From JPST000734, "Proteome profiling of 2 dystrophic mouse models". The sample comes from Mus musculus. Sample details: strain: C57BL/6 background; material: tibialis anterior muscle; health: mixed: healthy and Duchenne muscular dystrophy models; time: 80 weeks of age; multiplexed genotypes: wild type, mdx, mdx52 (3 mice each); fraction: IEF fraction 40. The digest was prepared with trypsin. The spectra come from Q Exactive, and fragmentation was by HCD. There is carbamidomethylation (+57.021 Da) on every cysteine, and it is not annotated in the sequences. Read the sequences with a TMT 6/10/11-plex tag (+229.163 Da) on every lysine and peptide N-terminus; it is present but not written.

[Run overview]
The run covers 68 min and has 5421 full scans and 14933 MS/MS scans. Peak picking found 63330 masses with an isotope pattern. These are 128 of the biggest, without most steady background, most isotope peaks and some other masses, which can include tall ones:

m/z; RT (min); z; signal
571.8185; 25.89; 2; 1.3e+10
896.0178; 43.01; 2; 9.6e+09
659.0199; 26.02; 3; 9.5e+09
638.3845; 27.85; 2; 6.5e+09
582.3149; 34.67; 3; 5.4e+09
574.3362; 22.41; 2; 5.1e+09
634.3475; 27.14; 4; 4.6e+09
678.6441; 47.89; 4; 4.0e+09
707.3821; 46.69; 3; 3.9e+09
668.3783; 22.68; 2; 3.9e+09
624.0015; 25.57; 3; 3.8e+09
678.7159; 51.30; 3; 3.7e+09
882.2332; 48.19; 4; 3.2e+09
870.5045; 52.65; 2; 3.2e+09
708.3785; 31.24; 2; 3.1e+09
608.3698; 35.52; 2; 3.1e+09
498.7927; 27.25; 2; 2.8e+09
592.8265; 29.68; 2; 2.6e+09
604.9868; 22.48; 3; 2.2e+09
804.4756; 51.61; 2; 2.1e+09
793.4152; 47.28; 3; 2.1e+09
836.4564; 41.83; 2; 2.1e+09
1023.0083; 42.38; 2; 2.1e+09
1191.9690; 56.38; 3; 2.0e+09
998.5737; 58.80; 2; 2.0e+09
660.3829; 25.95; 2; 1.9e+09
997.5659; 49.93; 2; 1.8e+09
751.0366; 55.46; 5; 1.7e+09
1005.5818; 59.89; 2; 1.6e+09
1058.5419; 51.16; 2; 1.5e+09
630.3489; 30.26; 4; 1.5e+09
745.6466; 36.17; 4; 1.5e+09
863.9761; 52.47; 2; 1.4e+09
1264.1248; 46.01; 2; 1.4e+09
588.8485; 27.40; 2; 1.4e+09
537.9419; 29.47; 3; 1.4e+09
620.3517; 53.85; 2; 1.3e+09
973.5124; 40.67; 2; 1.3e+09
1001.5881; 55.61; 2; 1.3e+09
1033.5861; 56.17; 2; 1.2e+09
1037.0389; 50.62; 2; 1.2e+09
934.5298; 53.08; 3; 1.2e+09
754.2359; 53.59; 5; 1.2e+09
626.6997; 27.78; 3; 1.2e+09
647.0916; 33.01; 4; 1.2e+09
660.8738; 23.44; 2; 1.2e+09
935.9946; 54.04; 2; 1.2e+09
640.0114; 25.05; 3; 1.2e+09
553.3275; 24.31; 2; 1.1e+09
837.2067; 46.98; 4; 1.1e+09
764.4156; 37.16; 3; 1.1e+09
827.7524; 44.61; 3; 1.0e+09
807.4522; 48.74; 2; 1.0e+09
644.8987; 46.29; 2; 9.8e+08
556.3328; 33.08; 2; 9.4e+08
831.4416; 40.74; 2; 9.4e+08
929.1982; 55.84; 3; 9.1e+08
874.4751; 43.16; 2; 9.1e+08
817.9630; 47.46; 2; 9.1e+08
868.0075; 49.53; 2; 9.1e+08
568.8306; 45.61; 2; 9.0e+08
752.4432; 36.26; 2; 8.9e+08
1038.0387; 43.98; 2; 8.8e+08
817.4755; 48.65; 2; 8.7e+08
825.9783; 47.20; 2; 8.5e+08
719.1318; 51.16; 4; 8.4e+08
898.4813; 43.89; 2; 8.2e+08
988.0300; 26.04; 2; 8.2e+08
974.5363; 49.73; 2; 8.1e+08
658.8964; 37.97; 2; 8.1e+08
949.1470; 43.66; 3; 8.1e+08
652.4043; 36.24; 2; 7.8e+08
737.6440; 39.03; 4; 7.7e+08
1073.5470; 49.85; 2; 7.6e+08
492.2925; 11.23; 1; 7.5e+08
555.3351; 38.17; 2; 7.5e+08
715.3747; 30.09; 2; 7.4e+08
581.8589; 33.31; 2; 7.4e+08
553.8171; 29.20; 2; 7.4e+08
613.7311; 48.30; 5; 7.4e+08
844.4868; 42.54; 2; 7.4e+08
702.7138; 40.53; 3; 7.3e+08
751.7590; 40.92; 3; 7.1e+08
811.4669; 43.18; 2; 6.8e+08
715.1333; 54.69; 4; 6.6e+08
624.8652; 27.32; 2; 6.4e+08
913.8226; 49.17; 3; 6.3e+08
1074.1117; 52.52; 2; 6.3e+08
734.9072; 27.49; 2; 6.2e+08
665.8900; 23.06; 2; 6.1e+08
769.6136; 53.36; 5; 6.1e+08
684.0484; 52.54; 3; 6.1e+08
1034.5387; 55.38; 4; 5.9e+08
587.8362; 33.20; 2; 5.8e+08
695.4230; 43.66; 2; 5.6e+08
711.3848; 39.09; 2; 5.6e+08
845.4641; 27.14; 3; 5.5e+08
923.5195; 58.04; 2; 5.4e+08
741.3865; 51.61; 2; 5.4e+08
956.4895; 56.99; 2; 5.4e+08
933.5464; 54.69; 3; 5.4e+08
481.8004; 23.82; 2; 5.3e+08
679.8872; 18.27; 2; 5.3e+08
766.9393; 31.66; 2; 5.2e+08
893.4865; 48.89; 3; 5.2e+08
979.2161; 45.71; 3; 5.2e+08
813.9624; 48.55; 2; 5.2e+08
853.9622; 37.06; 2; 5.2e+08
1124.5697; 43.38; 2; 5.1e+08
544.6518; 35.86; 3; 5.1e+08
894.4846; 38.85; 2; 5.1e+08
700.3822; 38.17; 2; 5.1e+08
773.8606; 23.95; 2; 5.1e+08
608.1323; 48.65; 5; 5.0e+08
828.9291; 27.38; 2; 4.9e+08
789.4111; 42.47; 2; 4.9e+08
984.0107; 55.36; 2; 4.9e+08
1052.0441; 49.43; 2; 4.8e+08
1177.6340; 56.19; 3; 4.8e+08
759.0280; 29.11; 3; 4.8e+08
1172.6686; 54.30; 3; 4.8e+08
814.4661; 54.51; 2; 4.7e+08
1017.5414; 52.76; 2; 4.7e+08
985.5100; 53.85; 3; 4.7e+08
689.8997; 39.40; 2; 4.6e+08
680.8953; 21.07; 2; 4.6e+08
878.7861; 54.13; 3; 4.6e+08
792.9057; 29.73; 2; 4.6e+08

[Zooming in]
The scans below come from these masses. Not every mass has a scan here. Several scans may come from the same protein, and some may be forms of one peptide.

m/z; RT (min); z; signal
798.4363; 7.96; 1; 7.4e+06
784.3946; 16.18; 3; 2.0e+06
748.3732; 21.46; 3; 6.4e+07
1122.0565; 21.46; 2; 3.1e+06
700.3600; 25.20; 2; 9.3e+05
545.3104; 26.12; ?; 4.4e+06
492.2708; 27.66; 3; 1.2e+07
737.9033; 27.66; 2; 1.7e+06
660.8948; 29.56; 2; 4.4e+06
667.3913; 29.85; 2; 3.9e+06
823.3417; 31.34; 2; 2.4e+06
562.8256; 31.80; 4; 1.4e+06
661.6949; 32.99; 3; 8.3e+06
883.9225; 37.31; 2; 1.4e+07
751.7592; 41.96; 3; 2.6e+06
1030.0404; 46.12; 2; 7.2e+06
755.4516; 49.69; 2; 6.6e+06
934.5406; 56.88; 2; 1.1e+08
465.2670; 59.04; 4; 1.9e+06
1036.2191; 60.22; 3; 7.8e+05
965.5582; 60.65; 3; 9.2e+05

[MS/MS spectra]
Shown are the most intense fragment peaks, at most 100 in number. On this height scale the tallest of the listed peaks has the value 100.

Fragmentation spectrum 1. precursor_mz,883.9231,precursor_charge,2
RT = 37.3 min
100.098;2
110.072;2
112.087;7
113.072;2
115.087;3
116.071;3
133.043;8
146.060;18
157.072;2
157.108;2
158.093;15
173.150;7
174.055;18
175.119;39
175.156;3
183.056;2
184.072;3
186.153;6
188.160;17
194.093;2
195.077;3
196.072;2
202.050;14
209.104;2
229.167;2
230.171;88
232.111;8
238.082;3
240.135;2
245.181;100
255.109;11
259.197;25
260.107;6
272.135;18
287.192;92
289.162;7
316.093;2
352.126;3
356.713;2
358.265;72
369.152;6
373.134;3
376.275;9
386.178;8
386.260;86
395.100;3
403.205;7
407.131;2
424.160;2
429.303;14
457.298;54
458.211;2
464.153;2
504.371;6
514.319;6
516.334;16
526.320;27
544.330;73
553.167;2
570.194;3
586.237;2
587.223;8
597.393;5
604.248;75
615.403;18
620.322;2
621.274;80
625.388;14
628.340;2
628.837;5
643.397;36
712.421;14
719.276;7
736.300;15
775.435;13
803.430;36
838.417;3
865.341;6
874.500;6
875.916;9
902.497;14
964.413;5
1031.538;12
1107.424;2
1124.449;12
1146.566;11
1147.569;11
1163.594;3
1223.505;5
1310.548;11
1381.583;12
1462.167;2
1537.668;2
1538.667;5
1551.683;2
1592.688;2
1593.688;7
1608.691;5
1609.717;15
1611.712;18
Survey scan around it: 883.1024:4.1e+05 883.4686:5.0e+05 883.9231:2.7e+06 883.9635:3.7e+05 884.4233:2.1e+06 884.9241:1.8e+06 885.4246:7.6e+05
Potential peptides:
  GVASVCVEDW(+31.99)NNR (0.90)
Peak labels: 112.087 is R-NH3 immonium; 133.043 is C(cam) immonium; 157.108 is y1-H2O; 158.093 is y1-NH3; 175.119 is y1; 230.171 is intact tag; 232.111 is int VC-CO; 259.197 is a1; 260.107 is int VC; 272.135 is y2-NH3; 287.192 is b1; 289.162 is y2; 358.265 is a2; 386.178 is y3-NH3; 386.260 is b2; 403.205 is y3; 429.303 is a3; 457.298 is b3; 516.334 is a4; 526.320 is b4-H2O; 544.330 is b4; 604.248 is y4-NH3; 615.403 is a5; 621.274 is y4; 625.388 is b5-H2O; 643.397 is b5; 719.276 is y5-NH3; 736.300 is y5; 775.435 is a6; 803.430 is b6; 865.341 is y6; 874.500 is a7; 902.497 is b7; 964.413 is y7; 1031.538 is b8; 1107.424 is y8-NH3; 1124.449 is y8; 1146.566 is b9; 1147.569 is b9 13C; 1223.505 is y9; 1310.548 is y10; 1381.583 is y11

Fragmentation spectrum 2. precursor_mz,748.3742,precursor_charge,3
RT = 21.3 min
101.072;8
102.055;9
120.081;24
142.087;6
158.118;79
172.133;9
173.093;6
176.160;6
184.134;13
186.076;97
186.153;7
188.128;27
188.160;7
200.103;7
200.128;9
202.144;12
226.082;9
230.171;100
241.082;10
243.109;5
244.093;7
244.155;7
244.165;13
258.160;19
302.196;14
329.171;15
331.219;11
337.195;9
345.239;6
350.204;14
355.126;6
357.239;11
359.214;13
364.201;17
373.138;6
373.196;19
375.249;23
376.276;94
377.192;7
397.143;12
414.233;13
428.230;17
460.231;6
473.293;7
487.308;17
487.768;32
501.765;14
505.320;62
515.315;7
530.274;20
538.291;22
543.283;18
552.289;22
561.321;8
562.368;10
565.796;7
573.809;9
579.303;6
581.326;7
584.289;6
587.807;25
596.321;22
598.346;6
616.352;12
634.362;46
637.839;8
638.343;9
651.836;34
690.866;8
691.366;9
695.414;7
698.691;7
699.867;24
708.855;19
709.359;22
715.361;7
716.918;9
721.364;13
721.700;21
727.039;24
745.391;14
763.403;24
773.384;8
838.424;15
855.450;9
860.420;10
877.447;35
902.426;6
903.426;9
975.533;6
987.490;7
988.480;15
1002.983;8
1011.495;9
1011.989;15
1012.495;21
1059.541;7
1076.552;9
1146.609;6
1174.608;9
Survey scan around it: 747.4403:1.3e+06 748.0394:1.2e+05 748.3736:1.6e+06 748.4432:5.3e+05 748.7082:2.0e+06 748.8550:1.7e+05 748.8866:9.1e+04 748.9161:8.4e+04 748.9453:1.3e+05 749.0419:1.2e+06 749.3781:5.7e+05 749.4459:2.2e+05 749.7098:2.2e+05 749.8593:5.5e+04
Potential peptides:
  ERM(+15.99)EQFTAQNEEEK (0.99)
Peak labels: 101.072 is Q immonium; 102.055 is E immonium; 120.081 is F immonium; 230.171 is intact tag; 244.155 is y2-H2O++; 258.160 is b2++; 331.219 is a1; 355.126 is int NEE-H2O; 359.214 is b1; 373.138 is int NEE; 373.196 is y4-H2O++; 376.276 is y1; 460.231 is b5++; 487.308 is y2-H2O; 505.320 is y2; 515.315 is b2; 584.289 is b7++; 616.352 is y3-H2O; 634.362 is y3; 727.039 is prec-CH4SO+++; 745.391 is y4-H2O; 763.403 is y4; 773.384 is b4-H2O; 855.450 is b5-CH4SO; 860.420 is y5-NH3; 877.447 is y5; 902.426 is b5-NH3; 987.490 is y6-H2O; 988.480 is y6-NH3; 1076.552 is y7; 1174.608 is b8-CH4SO

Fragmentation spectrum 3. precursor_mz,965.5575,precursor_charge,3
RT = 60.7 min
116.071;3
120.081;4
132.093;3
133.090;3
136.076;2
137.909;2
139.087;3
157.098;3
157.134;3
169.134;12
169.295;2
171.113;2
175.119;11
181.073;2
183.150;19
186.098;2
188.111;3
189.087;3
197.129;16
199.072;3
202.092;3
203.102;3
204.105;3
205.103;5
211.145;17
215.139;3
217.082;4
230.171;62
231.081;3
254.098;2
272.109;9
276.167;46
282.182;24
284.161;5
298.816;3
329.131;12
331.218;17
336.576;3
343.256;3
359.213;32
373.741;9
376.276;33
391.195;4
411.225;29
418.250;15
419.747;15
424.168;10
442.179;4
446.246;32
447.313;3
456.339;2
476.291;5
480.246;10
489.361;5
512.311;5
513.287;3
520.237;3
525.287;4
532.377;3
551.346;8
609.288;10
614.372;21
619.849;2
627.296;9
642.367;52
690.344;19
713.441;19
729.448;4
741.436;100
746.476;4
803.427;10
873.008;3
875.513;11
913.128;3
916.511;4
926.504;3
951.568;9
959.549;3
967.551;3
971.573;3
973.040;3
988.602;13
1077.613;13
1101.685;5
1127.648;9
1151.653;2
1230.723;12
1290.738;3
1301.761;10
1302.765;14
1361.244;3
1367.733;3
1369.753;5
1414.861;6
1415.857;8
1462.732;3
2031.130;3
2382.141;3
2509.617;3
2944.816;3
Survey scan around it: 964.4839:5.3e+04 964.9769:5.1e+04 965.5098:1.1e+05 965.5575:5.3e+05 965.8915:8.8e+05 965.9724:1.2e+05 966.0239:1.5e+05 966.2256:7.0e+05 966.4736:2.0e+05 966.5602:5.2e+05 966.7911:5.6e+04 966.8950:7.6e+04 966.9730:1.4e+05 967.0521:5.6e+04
Potential peptides:
  ESPVVPLAESELLAEILEE(+14.02)ARK (0.85)
  none of these (0.15)
Peak labels: 169.134 is int PV-CO; 183.150 is int PL-CO; 189.087 is int ES-CO; 197.129 is int PV; 199.072 is int ES-H2O; 211.145 is int PL; 217.082 is int ES; 230.171 is intact tag; 282.182 is int PLA; 284.161 is int SPV; 331.218 is a1; 359.213 is b1; 373.741 is y4++; 376.276 is y1; 411.225 is int PLAE; 418.250 is a2; 446.246 is b2; 525.287 is b3-H2O; 532.377 is y2; 551.346 is y7++; 614.372 is a4; 627.296 is int PLAESE; 642.367 is b4; 713.441 is a5; 729.448 is y4-NH3; 741.436 is b5; 746.476 is y4; 875.513 is y5; 951.568 is b7; 959.549 is prec-H2O+++; 971.573 is y6-NH3; 988.602 is y6; 1077.613 is y17++; 1101.685 is y7; 1151.653 is b9; 1230.723 is y8; 1301.761 is y9; 1302.765 is y9 13C; 1367.733 is b11; 1414.861 is y10; 1415.857 is y10 13C

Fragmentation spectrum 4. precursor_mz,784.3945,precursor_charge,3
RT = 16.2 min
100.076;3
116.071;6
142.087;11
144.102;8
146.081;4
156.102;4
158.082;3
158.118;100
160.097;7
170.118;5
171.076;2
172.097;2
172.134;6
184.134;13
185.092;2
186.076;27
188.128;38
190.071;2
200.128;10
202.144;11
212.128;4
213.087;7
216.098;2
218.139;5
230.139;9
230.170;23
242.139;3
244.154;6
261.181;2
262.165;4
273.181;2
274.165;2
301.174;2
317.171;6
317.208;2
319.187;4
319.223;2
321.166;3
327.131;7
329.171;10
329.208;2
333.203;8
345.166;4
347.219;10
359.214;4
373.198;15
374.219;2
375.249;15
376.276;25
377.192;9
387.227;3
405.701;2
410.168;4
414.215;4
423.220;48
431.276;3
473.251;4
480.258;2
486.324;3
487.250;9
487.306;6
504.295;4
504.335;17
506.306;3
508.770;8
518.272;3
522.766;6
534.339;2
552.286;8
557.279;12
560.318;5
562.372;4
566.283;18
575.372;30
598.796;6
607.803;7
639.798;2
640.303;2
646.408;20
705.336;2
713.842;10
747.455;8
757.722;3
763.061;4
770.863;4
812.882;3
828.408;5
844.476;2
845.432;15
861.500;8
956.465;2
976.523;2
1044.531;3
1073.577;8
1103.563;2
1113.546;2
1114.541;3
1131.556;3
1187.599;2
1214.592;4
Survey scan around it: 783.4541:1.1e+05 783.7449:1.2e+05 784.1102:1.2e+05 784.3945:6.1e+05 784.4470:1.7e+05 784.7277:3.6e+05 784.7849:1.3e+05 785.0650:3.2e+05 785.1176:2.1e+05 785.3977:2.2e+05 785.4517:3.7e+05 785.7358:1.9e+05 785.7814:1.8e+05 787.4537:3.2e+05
Potential peptides:
  ERNTDQASM(+15.99)PDNTAAQK (0.99)
Peak labels: 230.170 is intact tag; 327.131 is int PDN; 359.214 is b1; 376.276 is y1; 414.215 is b5-H2O++; 423.220 is b5++; 480.258 is y7-NH3++; 486.324 is y2-H2O; 487.250 is b6++; 487.306 is y2-NH3; 504.335 is y2; 522.766 is b7++; 557.279 is b8-H2O++; 566.283 is b8++; 575.372 is y3; 639.798 is b9++; 640.303 is b9++ 13C; 646.408 is y4; 747.455 is y5; 763.061 is prec-CH4SO+++; 828.408 is b5-NH3; 844.476 is y6-NH3; 845.432 is b5; 861.500 is y6; 956.465 is b6-NH3; 976.523 is y7; 1044.531 is b7; 1073.577 is y8; 1103.563 is a8; 1113.546 is b8-H2O; 1114.541 is b8-NH3; 1131.556 is b8; 1214.592 is b9-CH4SO

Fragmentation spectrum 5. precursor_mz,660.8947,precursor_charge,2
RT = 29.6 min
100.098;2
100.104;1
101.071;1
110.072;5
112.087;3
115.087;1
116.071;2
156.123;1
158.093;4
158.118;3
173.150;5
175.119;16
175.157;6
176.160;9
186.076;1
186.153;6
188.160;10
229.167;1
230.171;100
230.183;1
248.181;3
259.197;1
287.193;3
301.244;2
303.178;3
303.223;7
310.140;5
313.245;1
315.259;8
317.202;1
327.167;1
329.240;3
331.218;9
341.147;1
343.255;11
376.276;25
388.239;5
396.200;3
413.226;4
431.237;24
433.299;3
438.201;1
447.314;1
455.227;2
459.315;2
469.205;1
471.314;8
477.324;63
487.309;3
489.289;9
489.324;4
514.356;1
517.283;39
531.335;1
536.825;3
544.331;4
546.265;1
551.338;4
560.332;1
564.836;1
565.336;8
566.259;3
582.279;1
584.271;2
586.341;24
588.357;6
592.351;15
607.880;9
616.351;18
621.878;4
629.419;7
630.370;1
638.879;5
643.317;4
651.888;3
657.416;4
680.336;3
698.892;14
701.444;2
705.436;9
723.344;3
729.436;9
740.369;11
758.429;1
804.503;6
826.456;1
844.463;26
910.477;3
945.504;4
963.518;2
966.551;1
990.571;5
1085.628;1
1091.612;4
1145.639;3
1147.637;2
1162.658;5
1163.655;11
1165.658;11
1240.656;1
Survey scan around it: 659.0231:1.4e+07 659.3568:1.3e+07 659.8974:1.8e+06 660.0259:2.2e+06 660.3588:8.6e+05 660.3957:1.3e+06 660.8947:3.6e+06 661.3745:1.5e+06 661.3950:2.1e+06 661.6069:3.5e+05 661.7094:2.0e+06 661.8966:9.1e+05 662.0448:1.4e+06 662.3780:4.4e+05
Potential peptides:
  TGEVIDTK (0.99)
Peak labels: 230.171 is intact tag; 303.223 is a1; 331.218 is b1; 376.276 is y1; 388.239 is b2; 459.315 is y2-H2O; 477.324 is y2; 489.289 is a3; 517.283 is b3; 588.357 is a4; 592.351 is y3; 616.351 is b4; 651.888 is prec-H2O++; 701.444 is a5; 705.436 is y4; 729.436 is b5; 804.503 is y5; 826.456 is b6-H2O; 844.463 is b6; 945.504 is b7; 990.571 is y7

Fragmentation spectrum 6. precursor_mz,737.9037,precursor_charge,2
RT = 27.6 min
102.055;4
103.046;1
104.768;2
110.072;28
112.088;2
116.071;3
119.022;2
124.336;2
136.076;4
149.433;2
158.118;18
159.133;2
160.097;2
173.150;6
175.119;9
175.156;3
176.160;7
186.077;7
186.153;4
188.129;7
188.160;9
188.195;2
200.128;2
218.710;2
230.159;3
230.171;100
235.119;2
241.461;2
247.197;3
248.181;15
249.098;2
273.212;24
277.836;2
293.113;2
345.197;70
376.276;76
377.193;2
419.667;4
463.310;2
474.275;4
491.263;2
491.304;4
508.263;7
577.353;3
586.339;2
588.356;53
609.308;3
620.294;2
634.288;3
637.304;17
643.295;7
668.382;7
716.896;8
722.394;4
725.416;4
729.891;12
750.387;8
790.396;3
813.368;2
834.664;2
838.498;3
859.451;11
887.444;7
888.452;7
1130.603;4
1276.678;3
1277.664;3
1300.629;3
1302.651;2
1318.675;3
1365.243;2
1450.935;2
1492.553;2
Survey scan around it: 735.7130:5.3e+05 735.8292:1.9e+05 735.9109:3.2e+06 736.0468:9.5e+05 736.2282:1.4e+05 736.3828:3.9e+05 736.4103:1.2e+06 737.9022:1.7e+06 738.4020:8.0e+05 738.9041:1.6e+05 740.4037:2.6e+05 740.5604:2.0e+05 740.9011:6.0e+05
Potential peptides:
  N(+0.98)YELHPDK (0.99)
Peak labels: 102.055 is E immonium; 110.072 is H immonium; 136.076 is Y immonium; 230.171 is intact tag; 235.119 is int HP; 293.113 is int YE; 345.197 is b1; 376.276 is y1; 474.275 is y2-NH3; 491.304 is y2; 508.263 is b2; 588.356 is y3; 609.308 is a3; 637.304 is b3; 722.394 is a4; 725.416 is y4; 750.387 is b4; 838.498 is y5; 859.451 is a5; 887.444 is b5; 888.452 is b5 13C; 1130.603 is y7

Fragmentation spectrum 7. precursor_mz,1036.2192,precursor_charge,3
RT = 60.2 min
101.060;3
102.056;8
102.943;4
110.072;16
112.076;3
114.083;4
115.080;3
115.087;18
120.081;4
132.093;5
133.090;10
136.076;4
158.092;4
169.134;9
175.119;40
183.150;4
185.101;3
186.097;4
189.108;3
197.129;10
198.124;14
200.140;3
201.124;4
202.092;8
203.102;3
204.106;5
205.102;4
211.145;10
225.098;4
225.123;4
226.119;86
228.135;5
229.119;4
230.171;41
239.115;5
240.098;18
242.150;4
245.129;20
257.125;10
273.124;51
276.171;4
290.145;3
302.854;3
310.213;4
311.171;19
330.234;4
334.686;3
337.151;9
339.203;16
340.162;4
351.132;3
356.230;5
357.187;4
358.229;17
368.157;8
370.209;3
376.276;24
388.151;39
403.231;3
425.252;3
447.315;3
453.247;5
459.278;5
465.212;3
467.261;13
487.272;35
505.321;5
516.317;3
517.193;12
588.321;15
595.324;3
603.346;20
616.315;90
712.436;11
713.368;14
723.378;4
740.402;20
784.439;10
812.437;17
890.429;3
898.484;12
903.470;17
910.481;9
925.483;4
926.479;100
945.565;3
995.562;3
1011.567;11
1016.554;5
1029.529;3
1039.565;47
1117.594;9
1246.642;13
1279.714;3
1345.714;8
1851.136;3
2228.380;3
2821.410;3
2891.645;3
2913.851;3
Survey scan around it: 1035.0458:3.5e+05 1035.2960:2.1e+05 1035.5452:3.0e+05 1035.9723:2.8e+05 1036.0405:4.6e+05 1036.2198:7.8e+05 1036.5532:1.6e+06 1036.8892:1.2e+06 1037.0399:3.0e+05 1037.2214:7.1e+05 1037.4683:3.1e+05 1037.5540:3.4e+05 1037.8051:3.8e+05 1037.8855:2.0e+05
Potential peptides:
  QEEPVNIPQLQQQVETLYHSLLDR (0.99)
Peak labels: 102.056 is E immonium; 110.072 is H immonium; 136.076 is Y immonium; 158.092 is y1-NH3; 169.134 is int PV-CO; 175.119 is y1; 183.150 is int IP-CO; 197.129 is int PV; 198.124 is int PQ-CO; 200.140 is int NI-CO; 201.124 is int SL; 211.145 is int IP; 225.098 is int HS; 226.119 is int PQ; 228.135 is int NI; 229.119 is int VE; 230.171 is intact tag; 242.150 is int QL; 257.125 is int QQ; 290.145 is y2; 311.171 is int PVN; 330.234 is a1; 339.203 is int IPQ; 358.229 is b1; 370.209 is int QLQ; 403.231 is y3; 453.247 is int NIPQ; 459.278 is a2; 467.261 is int PQLQ; 487.272 is b2; 516.317 is y4; 588.321 is a3; 595.324 is int PQLQQ; 603.346 is y5; 616.315 is b3; 713.368 is b4; 723.378 is y6-NH3; 740.402 is y6; 784.439 is a5; 812.437 is b5; 898.484 is a6; 903.470 is y7; 926.479 is b6; 1011.567 is a7; 1016.554 is y8; 1039.565 is b7; 1117.594 is y9; 1246.642 is y10; 1345.714 is y11

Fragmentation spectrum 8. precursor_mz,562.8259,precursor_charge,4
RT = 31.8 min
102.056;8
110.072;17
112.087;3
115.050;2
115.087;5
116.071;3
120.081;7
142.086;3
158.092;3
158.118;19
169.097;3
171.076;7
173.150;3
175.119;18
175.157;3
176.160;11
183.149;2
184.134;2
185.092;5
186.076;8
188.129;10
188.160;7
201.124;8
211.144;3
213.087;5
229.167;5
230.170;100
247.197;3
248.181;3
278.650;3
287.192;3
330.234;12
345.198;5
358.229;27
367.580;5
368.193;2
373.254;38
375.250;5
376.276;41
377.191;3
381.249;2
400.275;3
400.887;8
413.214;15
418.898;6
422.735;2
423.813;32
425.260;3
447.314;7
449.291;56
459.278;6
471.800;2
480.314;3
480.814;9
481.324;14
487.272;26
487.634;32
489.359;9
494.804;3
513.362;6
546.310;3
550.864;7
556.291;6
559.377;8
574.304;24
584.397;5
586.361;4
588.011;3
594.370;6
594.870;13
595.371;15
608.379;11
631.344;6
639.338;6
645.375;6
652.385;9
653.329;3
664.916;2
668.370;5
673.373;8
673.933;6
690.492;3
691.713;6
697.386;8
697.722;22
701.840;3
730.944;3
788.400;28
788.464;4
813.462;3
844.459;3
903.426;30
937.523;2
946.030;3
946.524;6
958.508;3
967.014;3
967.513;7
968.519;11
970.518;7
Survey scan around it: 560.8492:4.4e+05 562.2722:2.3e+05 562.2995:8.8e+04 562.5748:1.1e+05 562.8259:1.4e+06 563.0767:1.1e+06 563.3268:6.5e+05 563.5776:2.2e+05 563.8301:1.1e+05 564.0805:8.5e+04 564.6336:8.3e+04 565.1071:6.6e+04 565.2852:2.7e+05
Potential peptides:
  QESVDDLDRDKLK (0.99)
Peak labels: 102.056 is E immonium; 112.087 is R-NH3 immonium; 230.170 is intact tag; 330.234 is a1; 358.229 is b1; 373.254 is y5+++; 376.276 is y1; 423.813 is y3++; 449.291 is y7+++; 459.278 is a2; 481.324 is y4++; 487.272 is b2; 487.634 is y8+++; 489.359 is y2; 546.310 is a3; 550.864 is y5-NH3++; 556.291 is b3-H2O; 559.377 is y5++; 574.304 is b3; 588.011 is y11+++; 608.379 is y6-NH3++; 645.375 is a4; 664.916 is y7-NH3++; 673.373 is b4; 701.840 is b10++; 730.944 is y8++; 788.400 is b5; 788.464 is y9++; 903.426 is b6; 937.523 is y12-NH3++; 946.030 is y12++; 946.524 is y12++ 13C

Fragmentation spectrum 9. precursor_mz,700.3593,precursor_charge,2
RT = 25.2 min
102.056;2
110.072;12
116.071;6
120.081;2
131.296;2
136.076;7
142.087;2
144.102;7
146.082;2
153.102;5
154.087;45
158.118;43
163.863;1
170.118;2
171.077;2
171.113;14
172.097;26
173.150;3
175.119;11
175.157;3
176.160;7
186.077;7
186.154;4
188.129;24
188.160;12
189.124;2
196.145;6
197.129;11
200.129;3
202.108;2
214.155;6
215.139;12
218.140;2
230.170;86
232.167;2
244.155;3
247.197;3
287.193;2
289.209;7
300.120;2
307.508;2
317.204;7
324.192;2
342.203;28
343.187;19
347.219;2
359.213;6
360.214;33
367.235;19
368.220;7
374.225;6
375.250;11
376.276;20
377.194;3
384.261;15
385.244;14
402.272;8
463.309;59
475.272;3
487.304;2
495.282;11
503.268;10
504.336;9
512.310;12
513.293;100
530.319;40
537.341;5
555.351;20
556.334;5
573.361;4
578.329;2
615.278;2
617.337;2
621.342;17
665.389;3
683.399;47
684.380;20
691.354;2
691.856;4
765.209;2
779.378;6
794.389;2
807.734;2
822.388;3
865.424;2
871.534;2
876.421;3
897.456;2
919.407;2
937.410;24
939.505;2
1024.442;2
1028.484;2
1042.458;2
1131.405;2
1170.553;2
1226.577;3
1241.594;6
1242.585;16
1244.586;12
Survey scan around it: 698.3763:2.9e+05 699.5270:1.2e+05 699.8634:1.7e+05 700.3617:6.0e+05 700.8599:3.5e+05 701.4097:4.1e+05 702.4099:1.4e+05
Potential peptides:
  SGETW(+31.99)DSK (0.40)
  none of these (0.60)
Peak labels: 102.056 is E immonium; 230.170 is intact tag; 289.209 is a1; 317.204 is b1; 374.225 is b2; 376.276 is y1; 463.309 is y2; 475.272 is a3; 503.268 is b3; 578.329 is y3; 691.354 is prec-H2O++; 691.856 is prec-NH3++; 779.378 is y4-NH3; 794.389 is a5; 822.388 is b5; 897.456 is y5; 919.407 is b6-H2O; 937.410 is b6; 1024.442 is b7

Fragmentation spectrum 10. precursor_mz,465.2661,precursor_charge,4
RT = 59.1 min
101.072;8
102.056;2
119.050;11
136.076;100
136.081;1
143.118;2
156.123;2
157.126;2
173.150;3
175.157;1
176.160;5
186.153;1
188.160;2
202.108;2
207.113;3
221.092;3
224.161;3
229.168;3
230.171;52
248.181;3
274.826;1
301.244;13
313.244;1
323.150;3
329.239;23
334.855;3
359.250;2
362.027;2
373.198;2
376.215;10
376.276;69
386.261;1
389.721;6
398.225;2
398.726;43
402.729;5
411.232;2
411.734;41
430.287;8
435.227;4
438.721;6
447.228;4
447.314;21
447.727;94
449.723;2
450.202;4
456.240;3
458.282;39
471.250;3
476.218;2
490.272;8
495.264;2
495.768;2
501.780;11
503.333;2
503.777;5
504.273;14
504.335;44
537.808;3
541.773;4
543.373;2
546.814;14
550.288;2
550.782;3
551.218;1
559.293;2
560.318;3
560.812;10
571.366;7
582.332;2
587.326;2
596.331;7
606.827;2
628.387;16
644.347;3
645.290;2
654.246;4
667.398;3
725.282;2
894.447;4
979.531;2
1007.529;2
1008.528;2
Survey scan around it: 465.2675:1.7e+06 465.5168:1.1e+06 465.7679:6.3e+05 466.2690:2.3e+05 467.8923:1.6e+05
Potential peptides:
  VELGIDLLAYGAK, carrying a calcium ion in place of two protons (+37.947 Da) at an undetermined site (0.90)
Peak labels: 102.056 is E immonium; 136.076 is Y immonium; 221.092 is int YG; 224.161 is y2++; 230.171 is intact tag; 301.244 is a1; 329.239 is b1; 359.250 is y1-NH3; 376.276 is y1; 430.287 is a2; 447.314 is y2; 458.282 is b2; 504.335 is y3; 543.373 is a3; 550.288 is y8-H2O++; 550.782 is y8-NH3++; 559.293 is y8++; 571.366 is b3; 606.827 is y9-H2O++; 628.387 is b4; 644.347 is y10++; 667.398 is y4; 894.447 is b6; 979.531 is a7; 1007.529 is b7; 1008.528 is b7 13C

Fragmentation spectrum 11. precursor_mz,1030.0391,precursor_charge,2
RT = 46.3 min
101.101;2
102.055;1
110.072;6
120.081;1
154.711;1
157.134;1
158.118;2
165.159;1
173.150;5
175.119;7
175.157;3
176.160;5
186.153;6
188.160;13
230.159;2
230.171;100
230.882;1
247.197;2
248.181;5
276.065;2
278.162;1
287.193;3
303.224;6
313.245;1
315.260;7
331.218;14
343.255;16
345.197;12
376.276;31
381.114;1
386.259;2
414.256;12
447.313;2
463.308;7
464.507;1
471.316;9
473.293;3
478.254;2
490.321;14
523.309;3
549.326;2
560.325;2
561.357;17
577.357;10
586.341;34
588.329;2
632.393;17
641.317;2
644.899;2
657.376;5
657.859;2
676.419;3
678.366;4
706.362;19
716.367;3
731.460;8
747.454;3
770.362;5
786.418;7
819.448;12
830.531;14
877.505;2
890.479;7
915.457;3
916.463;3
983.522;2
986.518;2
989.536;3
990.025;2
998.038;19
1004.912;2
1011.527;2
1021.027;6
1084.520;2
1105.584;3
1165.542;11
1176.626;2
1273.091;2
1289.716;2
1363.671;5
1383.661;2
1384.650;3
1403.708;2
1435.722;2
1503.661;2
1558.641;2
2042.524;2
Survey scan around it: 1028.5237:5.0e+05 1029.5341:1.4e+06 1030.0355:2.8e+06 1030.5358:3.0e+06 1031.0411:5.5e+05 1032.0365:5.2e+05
Potential peptides:
  TM(+15.99)YELACDVVAANK (0.99)
Peak labels: 102.055 is E immonium; 230.171 is intact tag; 303.224 is a1; 331.218 is b1; 376.276 is y1; 414.256 is b2-CH4SO; 473.293 is y2-NH3; 478.254 is b2; 490.321 is y2; 561.357 is y3; 632.393 is y4; 641.317 is b3; 706.362 is b4-CH4SO; 731.460 is y5; 770.362 is b4; 819.448 is b5-CH4SO; 830.531 is y6; 890.479 is b6-CH4SO; 998.038 is prec-CH4SO++; 1021.027 is prec-H2O++; 1105.584 is y8; 1165.542 is b8-CH4SO; 1176.626 is y9; 1289.716 is y10; 1363.671 is b10-CH4SO

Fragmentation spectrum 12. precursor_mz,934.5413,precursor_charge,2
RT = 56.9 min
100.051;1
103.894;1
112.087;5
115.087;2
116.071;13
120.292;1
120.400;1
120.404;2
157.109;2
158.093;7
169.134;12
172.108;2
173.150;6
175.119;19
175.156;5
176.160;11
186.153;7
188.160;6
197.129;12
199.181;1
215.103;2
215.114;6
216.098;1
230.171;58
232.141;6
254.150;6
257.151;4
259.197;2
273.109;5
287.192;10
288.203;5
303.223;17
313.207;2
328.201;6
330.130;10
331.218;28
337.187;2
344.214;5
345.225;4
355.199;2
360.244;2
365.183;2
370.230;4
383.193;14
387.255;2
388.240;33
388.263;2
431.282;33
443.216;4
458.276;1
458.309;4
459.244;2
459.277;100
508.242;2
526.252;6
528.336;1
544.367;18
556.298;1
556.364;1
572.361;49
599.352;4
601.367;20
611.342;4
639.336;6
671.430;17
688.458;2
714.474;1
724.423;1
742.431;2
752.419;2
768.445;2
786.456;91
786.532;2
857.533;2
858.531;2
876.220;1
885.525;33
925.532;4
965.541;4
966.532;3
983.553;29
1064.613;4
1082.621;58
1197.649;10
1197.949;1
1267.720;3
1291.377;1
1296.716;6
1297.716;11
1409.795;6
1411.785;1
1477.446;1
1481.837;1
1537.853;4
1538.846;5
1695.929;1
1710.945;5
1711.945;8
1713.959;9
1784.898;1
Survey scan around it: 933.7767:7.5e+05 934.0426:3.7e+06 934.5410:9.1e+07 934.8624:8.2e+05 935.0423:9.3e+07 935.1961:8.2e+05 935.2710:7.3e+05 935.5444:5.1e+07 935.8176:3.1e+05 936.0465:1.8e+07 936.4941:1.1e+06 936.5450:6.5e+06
Potential peptides:
  TGAIVDVPVGEE(+14.02)LLGR (0.90)
Peak labels: 112.087 is R-NH3 immonium; 157.109 is y1-H2O; 158.093 is y1-NH3; 169.134 is int VP-CO; 175.119 is y1; 197.129 is int VP; 215.103 is int VD; 215.114 is y2-NH3; 230.171 is intact tag; 232.141 is y2; 254.150 is int PVG; 257.151 is int E(+14.02)L; 273.109 is int EE(+14.02); 303.223 is a1; 328.201 is y3-NH3; 330.130 is int GEE(+14.02); 331.218 is b1; 345.225 is y3; 360.244 is a2; 370.230 is b2-H2O; 383.193 is int PVGE; 388.240 is b2; 431.282 is a3; 443.216 is int GEE(+14.02)L; 458.309 is y4; 459.277 is b3; 526.252 is int PVGEE(+14.02); 544.367 is a4; 572.361 is b4; 601.367 is y5; 639.336 is int PVGEE(+14.02)L; 671.430 is b5; 768.445 is b6-H2O; 786.456 is b6; 857.533 is a7; 858.531 is a7 13C; 885.525 is b7; 925.532 is prec-H2O++; 965.541 is y9-H2O; 966.532 is y9-NH3; 983.553 is y9; 1064.613 is y10-H2O; 1082.621 is y10; 1197.649 is y11; 1267.720 is b11; 1296.716 is y12; 1409.795 is y13; 1537.853 is y15; 1538.846 is y15 13C

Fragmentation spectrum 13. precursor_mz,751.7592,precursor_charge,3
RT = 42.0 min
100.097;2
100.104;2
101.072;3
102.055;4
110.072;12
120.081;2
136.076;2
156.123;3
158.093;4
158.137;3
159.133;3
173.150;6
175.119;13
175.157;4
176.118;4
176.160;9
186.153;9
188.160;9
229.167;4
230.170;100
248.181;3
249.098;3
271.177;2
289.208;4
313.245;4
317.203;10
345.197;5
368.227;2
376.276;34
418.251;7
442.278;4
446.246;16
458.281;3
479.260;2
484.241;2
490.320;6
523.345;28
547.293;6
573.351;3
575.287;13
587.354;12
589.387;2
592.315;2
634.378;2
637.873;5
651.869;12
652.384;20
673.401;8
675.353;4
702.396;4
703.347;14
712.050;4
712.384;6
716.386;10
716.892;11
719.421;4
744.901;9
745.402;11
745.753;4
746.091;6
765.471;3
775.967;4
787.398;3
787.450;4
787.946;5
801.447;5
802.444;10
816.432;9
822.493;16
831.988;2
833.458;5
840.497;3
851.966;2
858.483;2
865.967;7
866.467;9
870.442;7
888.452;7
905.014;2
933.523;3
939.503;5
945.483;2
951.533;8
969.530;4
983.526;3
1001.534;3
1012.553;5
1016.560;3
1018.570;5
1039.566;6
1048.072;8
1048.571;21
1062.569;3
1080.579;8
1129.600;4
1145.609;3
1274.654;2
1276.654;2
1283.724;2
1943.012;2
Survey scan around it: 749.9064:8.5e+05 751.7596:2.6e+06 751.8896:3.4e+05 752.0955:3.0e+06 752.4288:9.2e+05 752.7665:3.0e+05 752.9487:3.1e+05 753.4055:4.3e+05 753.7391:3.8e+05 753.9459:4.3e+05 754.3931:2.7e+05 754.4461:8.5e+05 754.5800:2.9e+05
Potential peptides:
  SEEQLKEEGIEFK (0.99)
Peak labels: 101.072 is Q immonium; 102.055 is E immonium; 120.081 is F immonium; 230.170 is intact tag; 289.208 is a1; 317.203 is b1; 376.276 is y1; 418.251 is a2; 446.246 is b2; 523.345 is y2; 547.293 is a3; 575.287 is b3; 587.354 is b6++; 634.378 is y3-H2O; 651.869 is b7++; 652.384 is y3; 675.353 is a4; 703.347 is b4; 716.386 is b8++; 716.892 is b8++ 13C; 719.421 is y8++; 744.901 is b9++; 745.402 is b9++ 13C; 745.753 is prec-H2O+++; 746.091 is prec-H2O+++ 13C; 765.471 is y4; 775.967 is y9++; 801.447 is b10++; 816.432 is b5; 822.493 is y5; 865.967 is b11++; 866.467 is b11++ 13C; 933.523 is y6-H2O; 939.503 is b12++; 951.533 is y6; 1062.569 is y7-H2O; 1080.579 is y7

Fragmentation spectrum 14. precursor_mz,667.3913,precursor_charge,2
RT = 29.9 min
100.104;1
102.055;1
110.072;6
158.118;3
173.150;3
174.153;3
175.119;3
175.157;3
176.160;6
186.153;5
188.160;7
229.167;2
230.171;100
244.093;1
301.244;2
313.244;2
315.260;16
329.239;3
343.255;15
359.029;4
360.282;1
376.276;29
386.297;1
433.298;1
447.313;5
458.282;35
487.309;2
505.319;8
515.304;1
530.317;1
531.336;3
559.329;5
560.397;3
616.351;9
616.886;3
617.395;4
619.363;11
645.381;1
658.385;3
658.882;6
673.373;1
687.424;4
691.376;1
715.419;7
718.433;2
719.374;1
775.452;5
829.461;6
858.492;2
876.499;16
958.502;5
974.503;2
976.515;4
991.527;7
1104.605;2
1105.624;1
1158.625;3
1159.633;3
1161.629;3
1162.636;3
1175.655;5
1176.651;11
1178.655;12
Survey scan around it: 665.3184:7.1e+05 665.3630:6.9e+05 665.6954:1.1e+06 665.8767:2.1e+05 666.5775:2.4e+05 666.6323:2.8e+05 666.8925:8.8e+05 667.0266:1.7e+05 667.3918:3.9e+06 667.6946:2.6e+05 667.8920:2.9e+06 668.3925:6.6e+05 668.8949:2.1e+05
Potential peptides:
  IDTGVNEK (0.99)
Peak labels: 102.055 is E immonium; 230.171 is intact tag; 244.093 is int NE; 315.260 is a1; 343.255 is b1; 376.276 is y1; 458.282 is b2; 487.309 is y2-H2O; 505.319 is y2; 531.336 is a3; 559.329 is b3; 616.351 is b4; 619.363 is y3; 658.385 is prec-H2O++; 658.882 is prec-NH3++; 687.424 is a5; 715.419 is b5; 718.433 is y4; 775.452 is y5; 829.461 is b6; 858.492 is y6-H2O; 876.499 is y6; 958.502 is b7; 974.503 is y7-NH3; 991.527 is y7

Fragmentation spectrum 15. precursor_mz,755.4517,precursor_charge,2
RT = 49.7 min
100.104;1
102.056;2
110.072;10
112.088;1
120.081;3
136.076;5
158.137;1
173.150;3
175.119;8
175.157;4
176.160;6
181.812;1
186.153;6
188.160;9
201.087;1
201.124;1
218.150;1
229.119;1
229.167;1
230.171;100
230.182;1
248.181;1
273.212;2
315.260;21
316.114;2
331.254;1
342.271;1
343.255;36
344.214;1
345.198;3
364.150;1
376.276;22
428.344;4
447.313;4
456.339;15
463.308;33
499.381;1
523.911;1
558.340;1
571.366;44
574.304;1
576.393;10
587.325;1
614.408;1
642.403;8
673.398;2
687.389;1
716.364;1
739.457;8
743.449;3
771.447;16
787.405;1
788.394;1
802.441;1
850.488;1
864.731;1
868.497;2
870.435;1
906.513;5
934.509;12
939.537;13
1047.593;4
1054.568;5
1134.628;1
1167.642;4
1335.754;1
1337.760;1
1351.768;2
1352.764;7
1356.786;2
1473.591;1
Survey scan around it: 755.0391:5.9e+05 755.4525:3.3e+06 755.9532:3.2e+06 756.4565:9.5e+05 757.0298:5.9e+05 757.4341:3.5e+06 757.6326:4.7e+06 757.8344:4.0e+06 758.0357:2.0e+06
Potential peptides:
  LLN(+0.98)AEYISK (0.99)
Peak labels: 102.056 is E immonium; 136.076 is Y immonium; 201.087 is int AE; 201.124 is int IS; 229.119 is int LN(+0.98); 230.171 is intact tag; 315.260 is a1; 316.114 is int N(+0.98)AE; 343.255 is b1; 364.150 is int AEY; 376.276 is y1; 428.344 is a2; 456.339 is b2; 463.308 is y2; 571.366 is b3; 576.393 is y3; 614.408 is a4; 642.403 is b4; 739.457 is y4; 743.449 is a5; 771.447 is b5; 850.488 is y5-H2O; 868.497 is y5; 906.513 is a6; 934.509 is b6; 939.537 is y6; 1047.593 is b7; 1054.568 is y7; 1134.628 is b8; 1167.642 is y8

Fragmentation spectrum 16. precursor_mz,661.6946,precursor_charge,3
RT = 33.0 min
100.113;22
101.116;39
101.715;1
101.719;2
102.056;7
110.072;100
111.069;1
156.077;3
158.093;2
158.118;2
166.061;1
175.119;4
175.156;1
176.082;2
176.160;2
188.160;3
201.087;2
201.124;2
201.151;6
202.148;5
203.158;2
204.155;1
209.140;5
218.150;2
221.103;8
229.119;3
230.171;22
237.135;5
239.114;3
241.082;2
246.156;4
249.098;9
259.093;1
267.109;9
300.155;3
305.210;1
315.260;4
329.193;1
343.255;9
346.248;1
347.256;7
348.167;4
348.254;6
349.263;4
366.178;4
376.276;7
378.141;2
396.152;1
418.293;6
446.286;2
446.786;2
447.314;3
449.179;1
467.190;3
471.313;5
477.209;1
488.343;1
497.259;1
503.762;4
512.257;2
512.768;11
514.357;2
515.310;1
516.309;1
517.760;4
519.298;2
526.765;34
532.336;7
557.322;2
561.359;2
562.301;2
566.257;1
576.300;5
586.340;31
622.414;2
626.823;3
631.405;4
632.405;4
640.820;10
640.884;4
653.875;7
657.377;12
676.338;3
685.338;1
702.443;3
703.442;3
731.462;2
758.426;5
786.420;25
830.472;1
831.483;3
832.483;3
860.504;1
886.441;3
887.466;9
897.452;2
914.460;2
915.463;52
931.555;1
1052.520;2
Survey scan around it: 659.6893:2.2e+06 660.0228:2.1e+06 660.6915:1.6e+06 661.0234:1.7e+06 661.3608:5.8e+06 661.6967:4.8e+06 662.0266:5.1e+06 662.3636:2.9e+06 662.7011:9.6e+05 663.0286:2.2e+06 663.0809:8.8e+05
Potential peptides:
  LQDAEEHVEAANAK (0.75)
  none of these (0.25)
Peak labels: 102.056 is E immonium; 110.072 is H immonium; 201.087 is int AE; 201.124 is int VE-CO; 209.140 is int HV-CO; 229.119 is int VE; 230.171 is intact tag; 237.135 is int HV; 239.114 is int EH-CO; 241.082 is int EE-H2O; 249.098 is int EH-H2O; 259.093 is int EE; 267.109 is int EH; 300.155 is int VEA; 315.260 is a1; 343.255 is b1; 348.167 is int EHV-H2O; 366.178 is int EHV; 376.276 is y1; 378.141 is int EEH-H2O; 396.152 is int EEH; 447.314 is y2; 467.190 is int AEEH; 471.313 is b2; 517.760 is b7-H2O++; 526.765 is b7++; 561.359 is y3; 576.300 is b8++; 586.340 is b3; 640.820 is b9++; 657.377 is b4; 676.338 is b10++; 758.426 is a5; 786.420 is b5; 887.466 is a6; 897.452 is b6-H2O; 915.463 is b6; 1052.520 is b7

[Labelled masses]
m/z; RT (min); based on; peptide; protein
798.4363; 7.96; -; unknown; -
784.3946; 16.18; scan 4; ERNTDQASM(+15.99)PDNTAAQK; Myh9 (or a close relative)
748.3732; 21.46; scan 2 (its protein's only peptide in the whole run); ERM(+15.99)EQFTAQNEEEK; Synpo2 (rests on one peptide)
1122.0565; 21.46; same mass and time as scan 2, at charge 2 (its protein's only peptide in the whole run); ERM(+15.99)EQFTAQNEEEK; Synpo2 (rests on one peptide)
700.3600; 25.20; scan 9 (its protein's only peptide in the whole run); SGETW(+31.99)DSK (only a guess); Dpp3, if the peptide is right (rests on one peptide)
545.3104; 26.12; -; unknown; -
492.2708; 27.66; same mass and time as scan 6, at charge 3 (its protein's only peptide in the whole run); N(+0.98)YELHPDK; Ctsd (rests on one peptide)
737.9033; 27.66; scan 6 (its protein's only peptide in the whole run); N(+0.98)YELHPDK; Ctsd (rests on one peptide)
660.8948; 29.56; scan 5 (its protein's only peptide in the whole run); TGEVIDTK; Fam3c (rests on one peptide)
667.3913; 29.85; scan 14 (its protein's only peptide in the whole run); IDTGVNEK; Pcm1 (rests on one peptide)
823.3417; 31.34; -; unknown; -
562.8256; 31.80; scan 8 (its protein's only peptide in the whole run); QESVDDLDRDKLK; Mast4 (rests on one peptide)
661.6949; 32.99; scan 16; LQDAEEHVEAANAK (uncertain); -
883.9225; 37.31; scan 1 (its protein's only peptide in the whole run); GVASVCVEDW(+31.99)NNR; Ighm (rests on one peptide)
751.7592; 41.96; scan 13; SEEQLKEEGIEFK; Dld
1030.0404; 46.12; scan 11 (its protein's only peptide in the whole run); TM(+15.99)YELACDVVAANK; Prmt9 (rests on one peptide)
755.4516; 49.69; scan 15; LLN(+0.98)AEYISK; Ablim2
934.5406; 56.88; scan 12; TGAIVDVPVGEE(+14.02)LLGR; Atp5f1a
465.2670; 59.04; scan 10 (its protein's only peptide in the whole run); VELGIDLLAYGAK with a calcium ion in place of two protons (+37.947 Da) (unlocalised); Myoz1 (rests on one peptide)
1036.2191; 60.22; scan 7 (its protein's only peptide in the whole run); QEEPVNIPQLQQQVETLYHSLLDR; Spta1 (rests on one peptide)
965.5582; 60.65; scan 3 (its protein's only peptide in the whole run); ESPVVPLAESELLAEILEE(+14.02)ARK; Dhdh (rests on one peptide)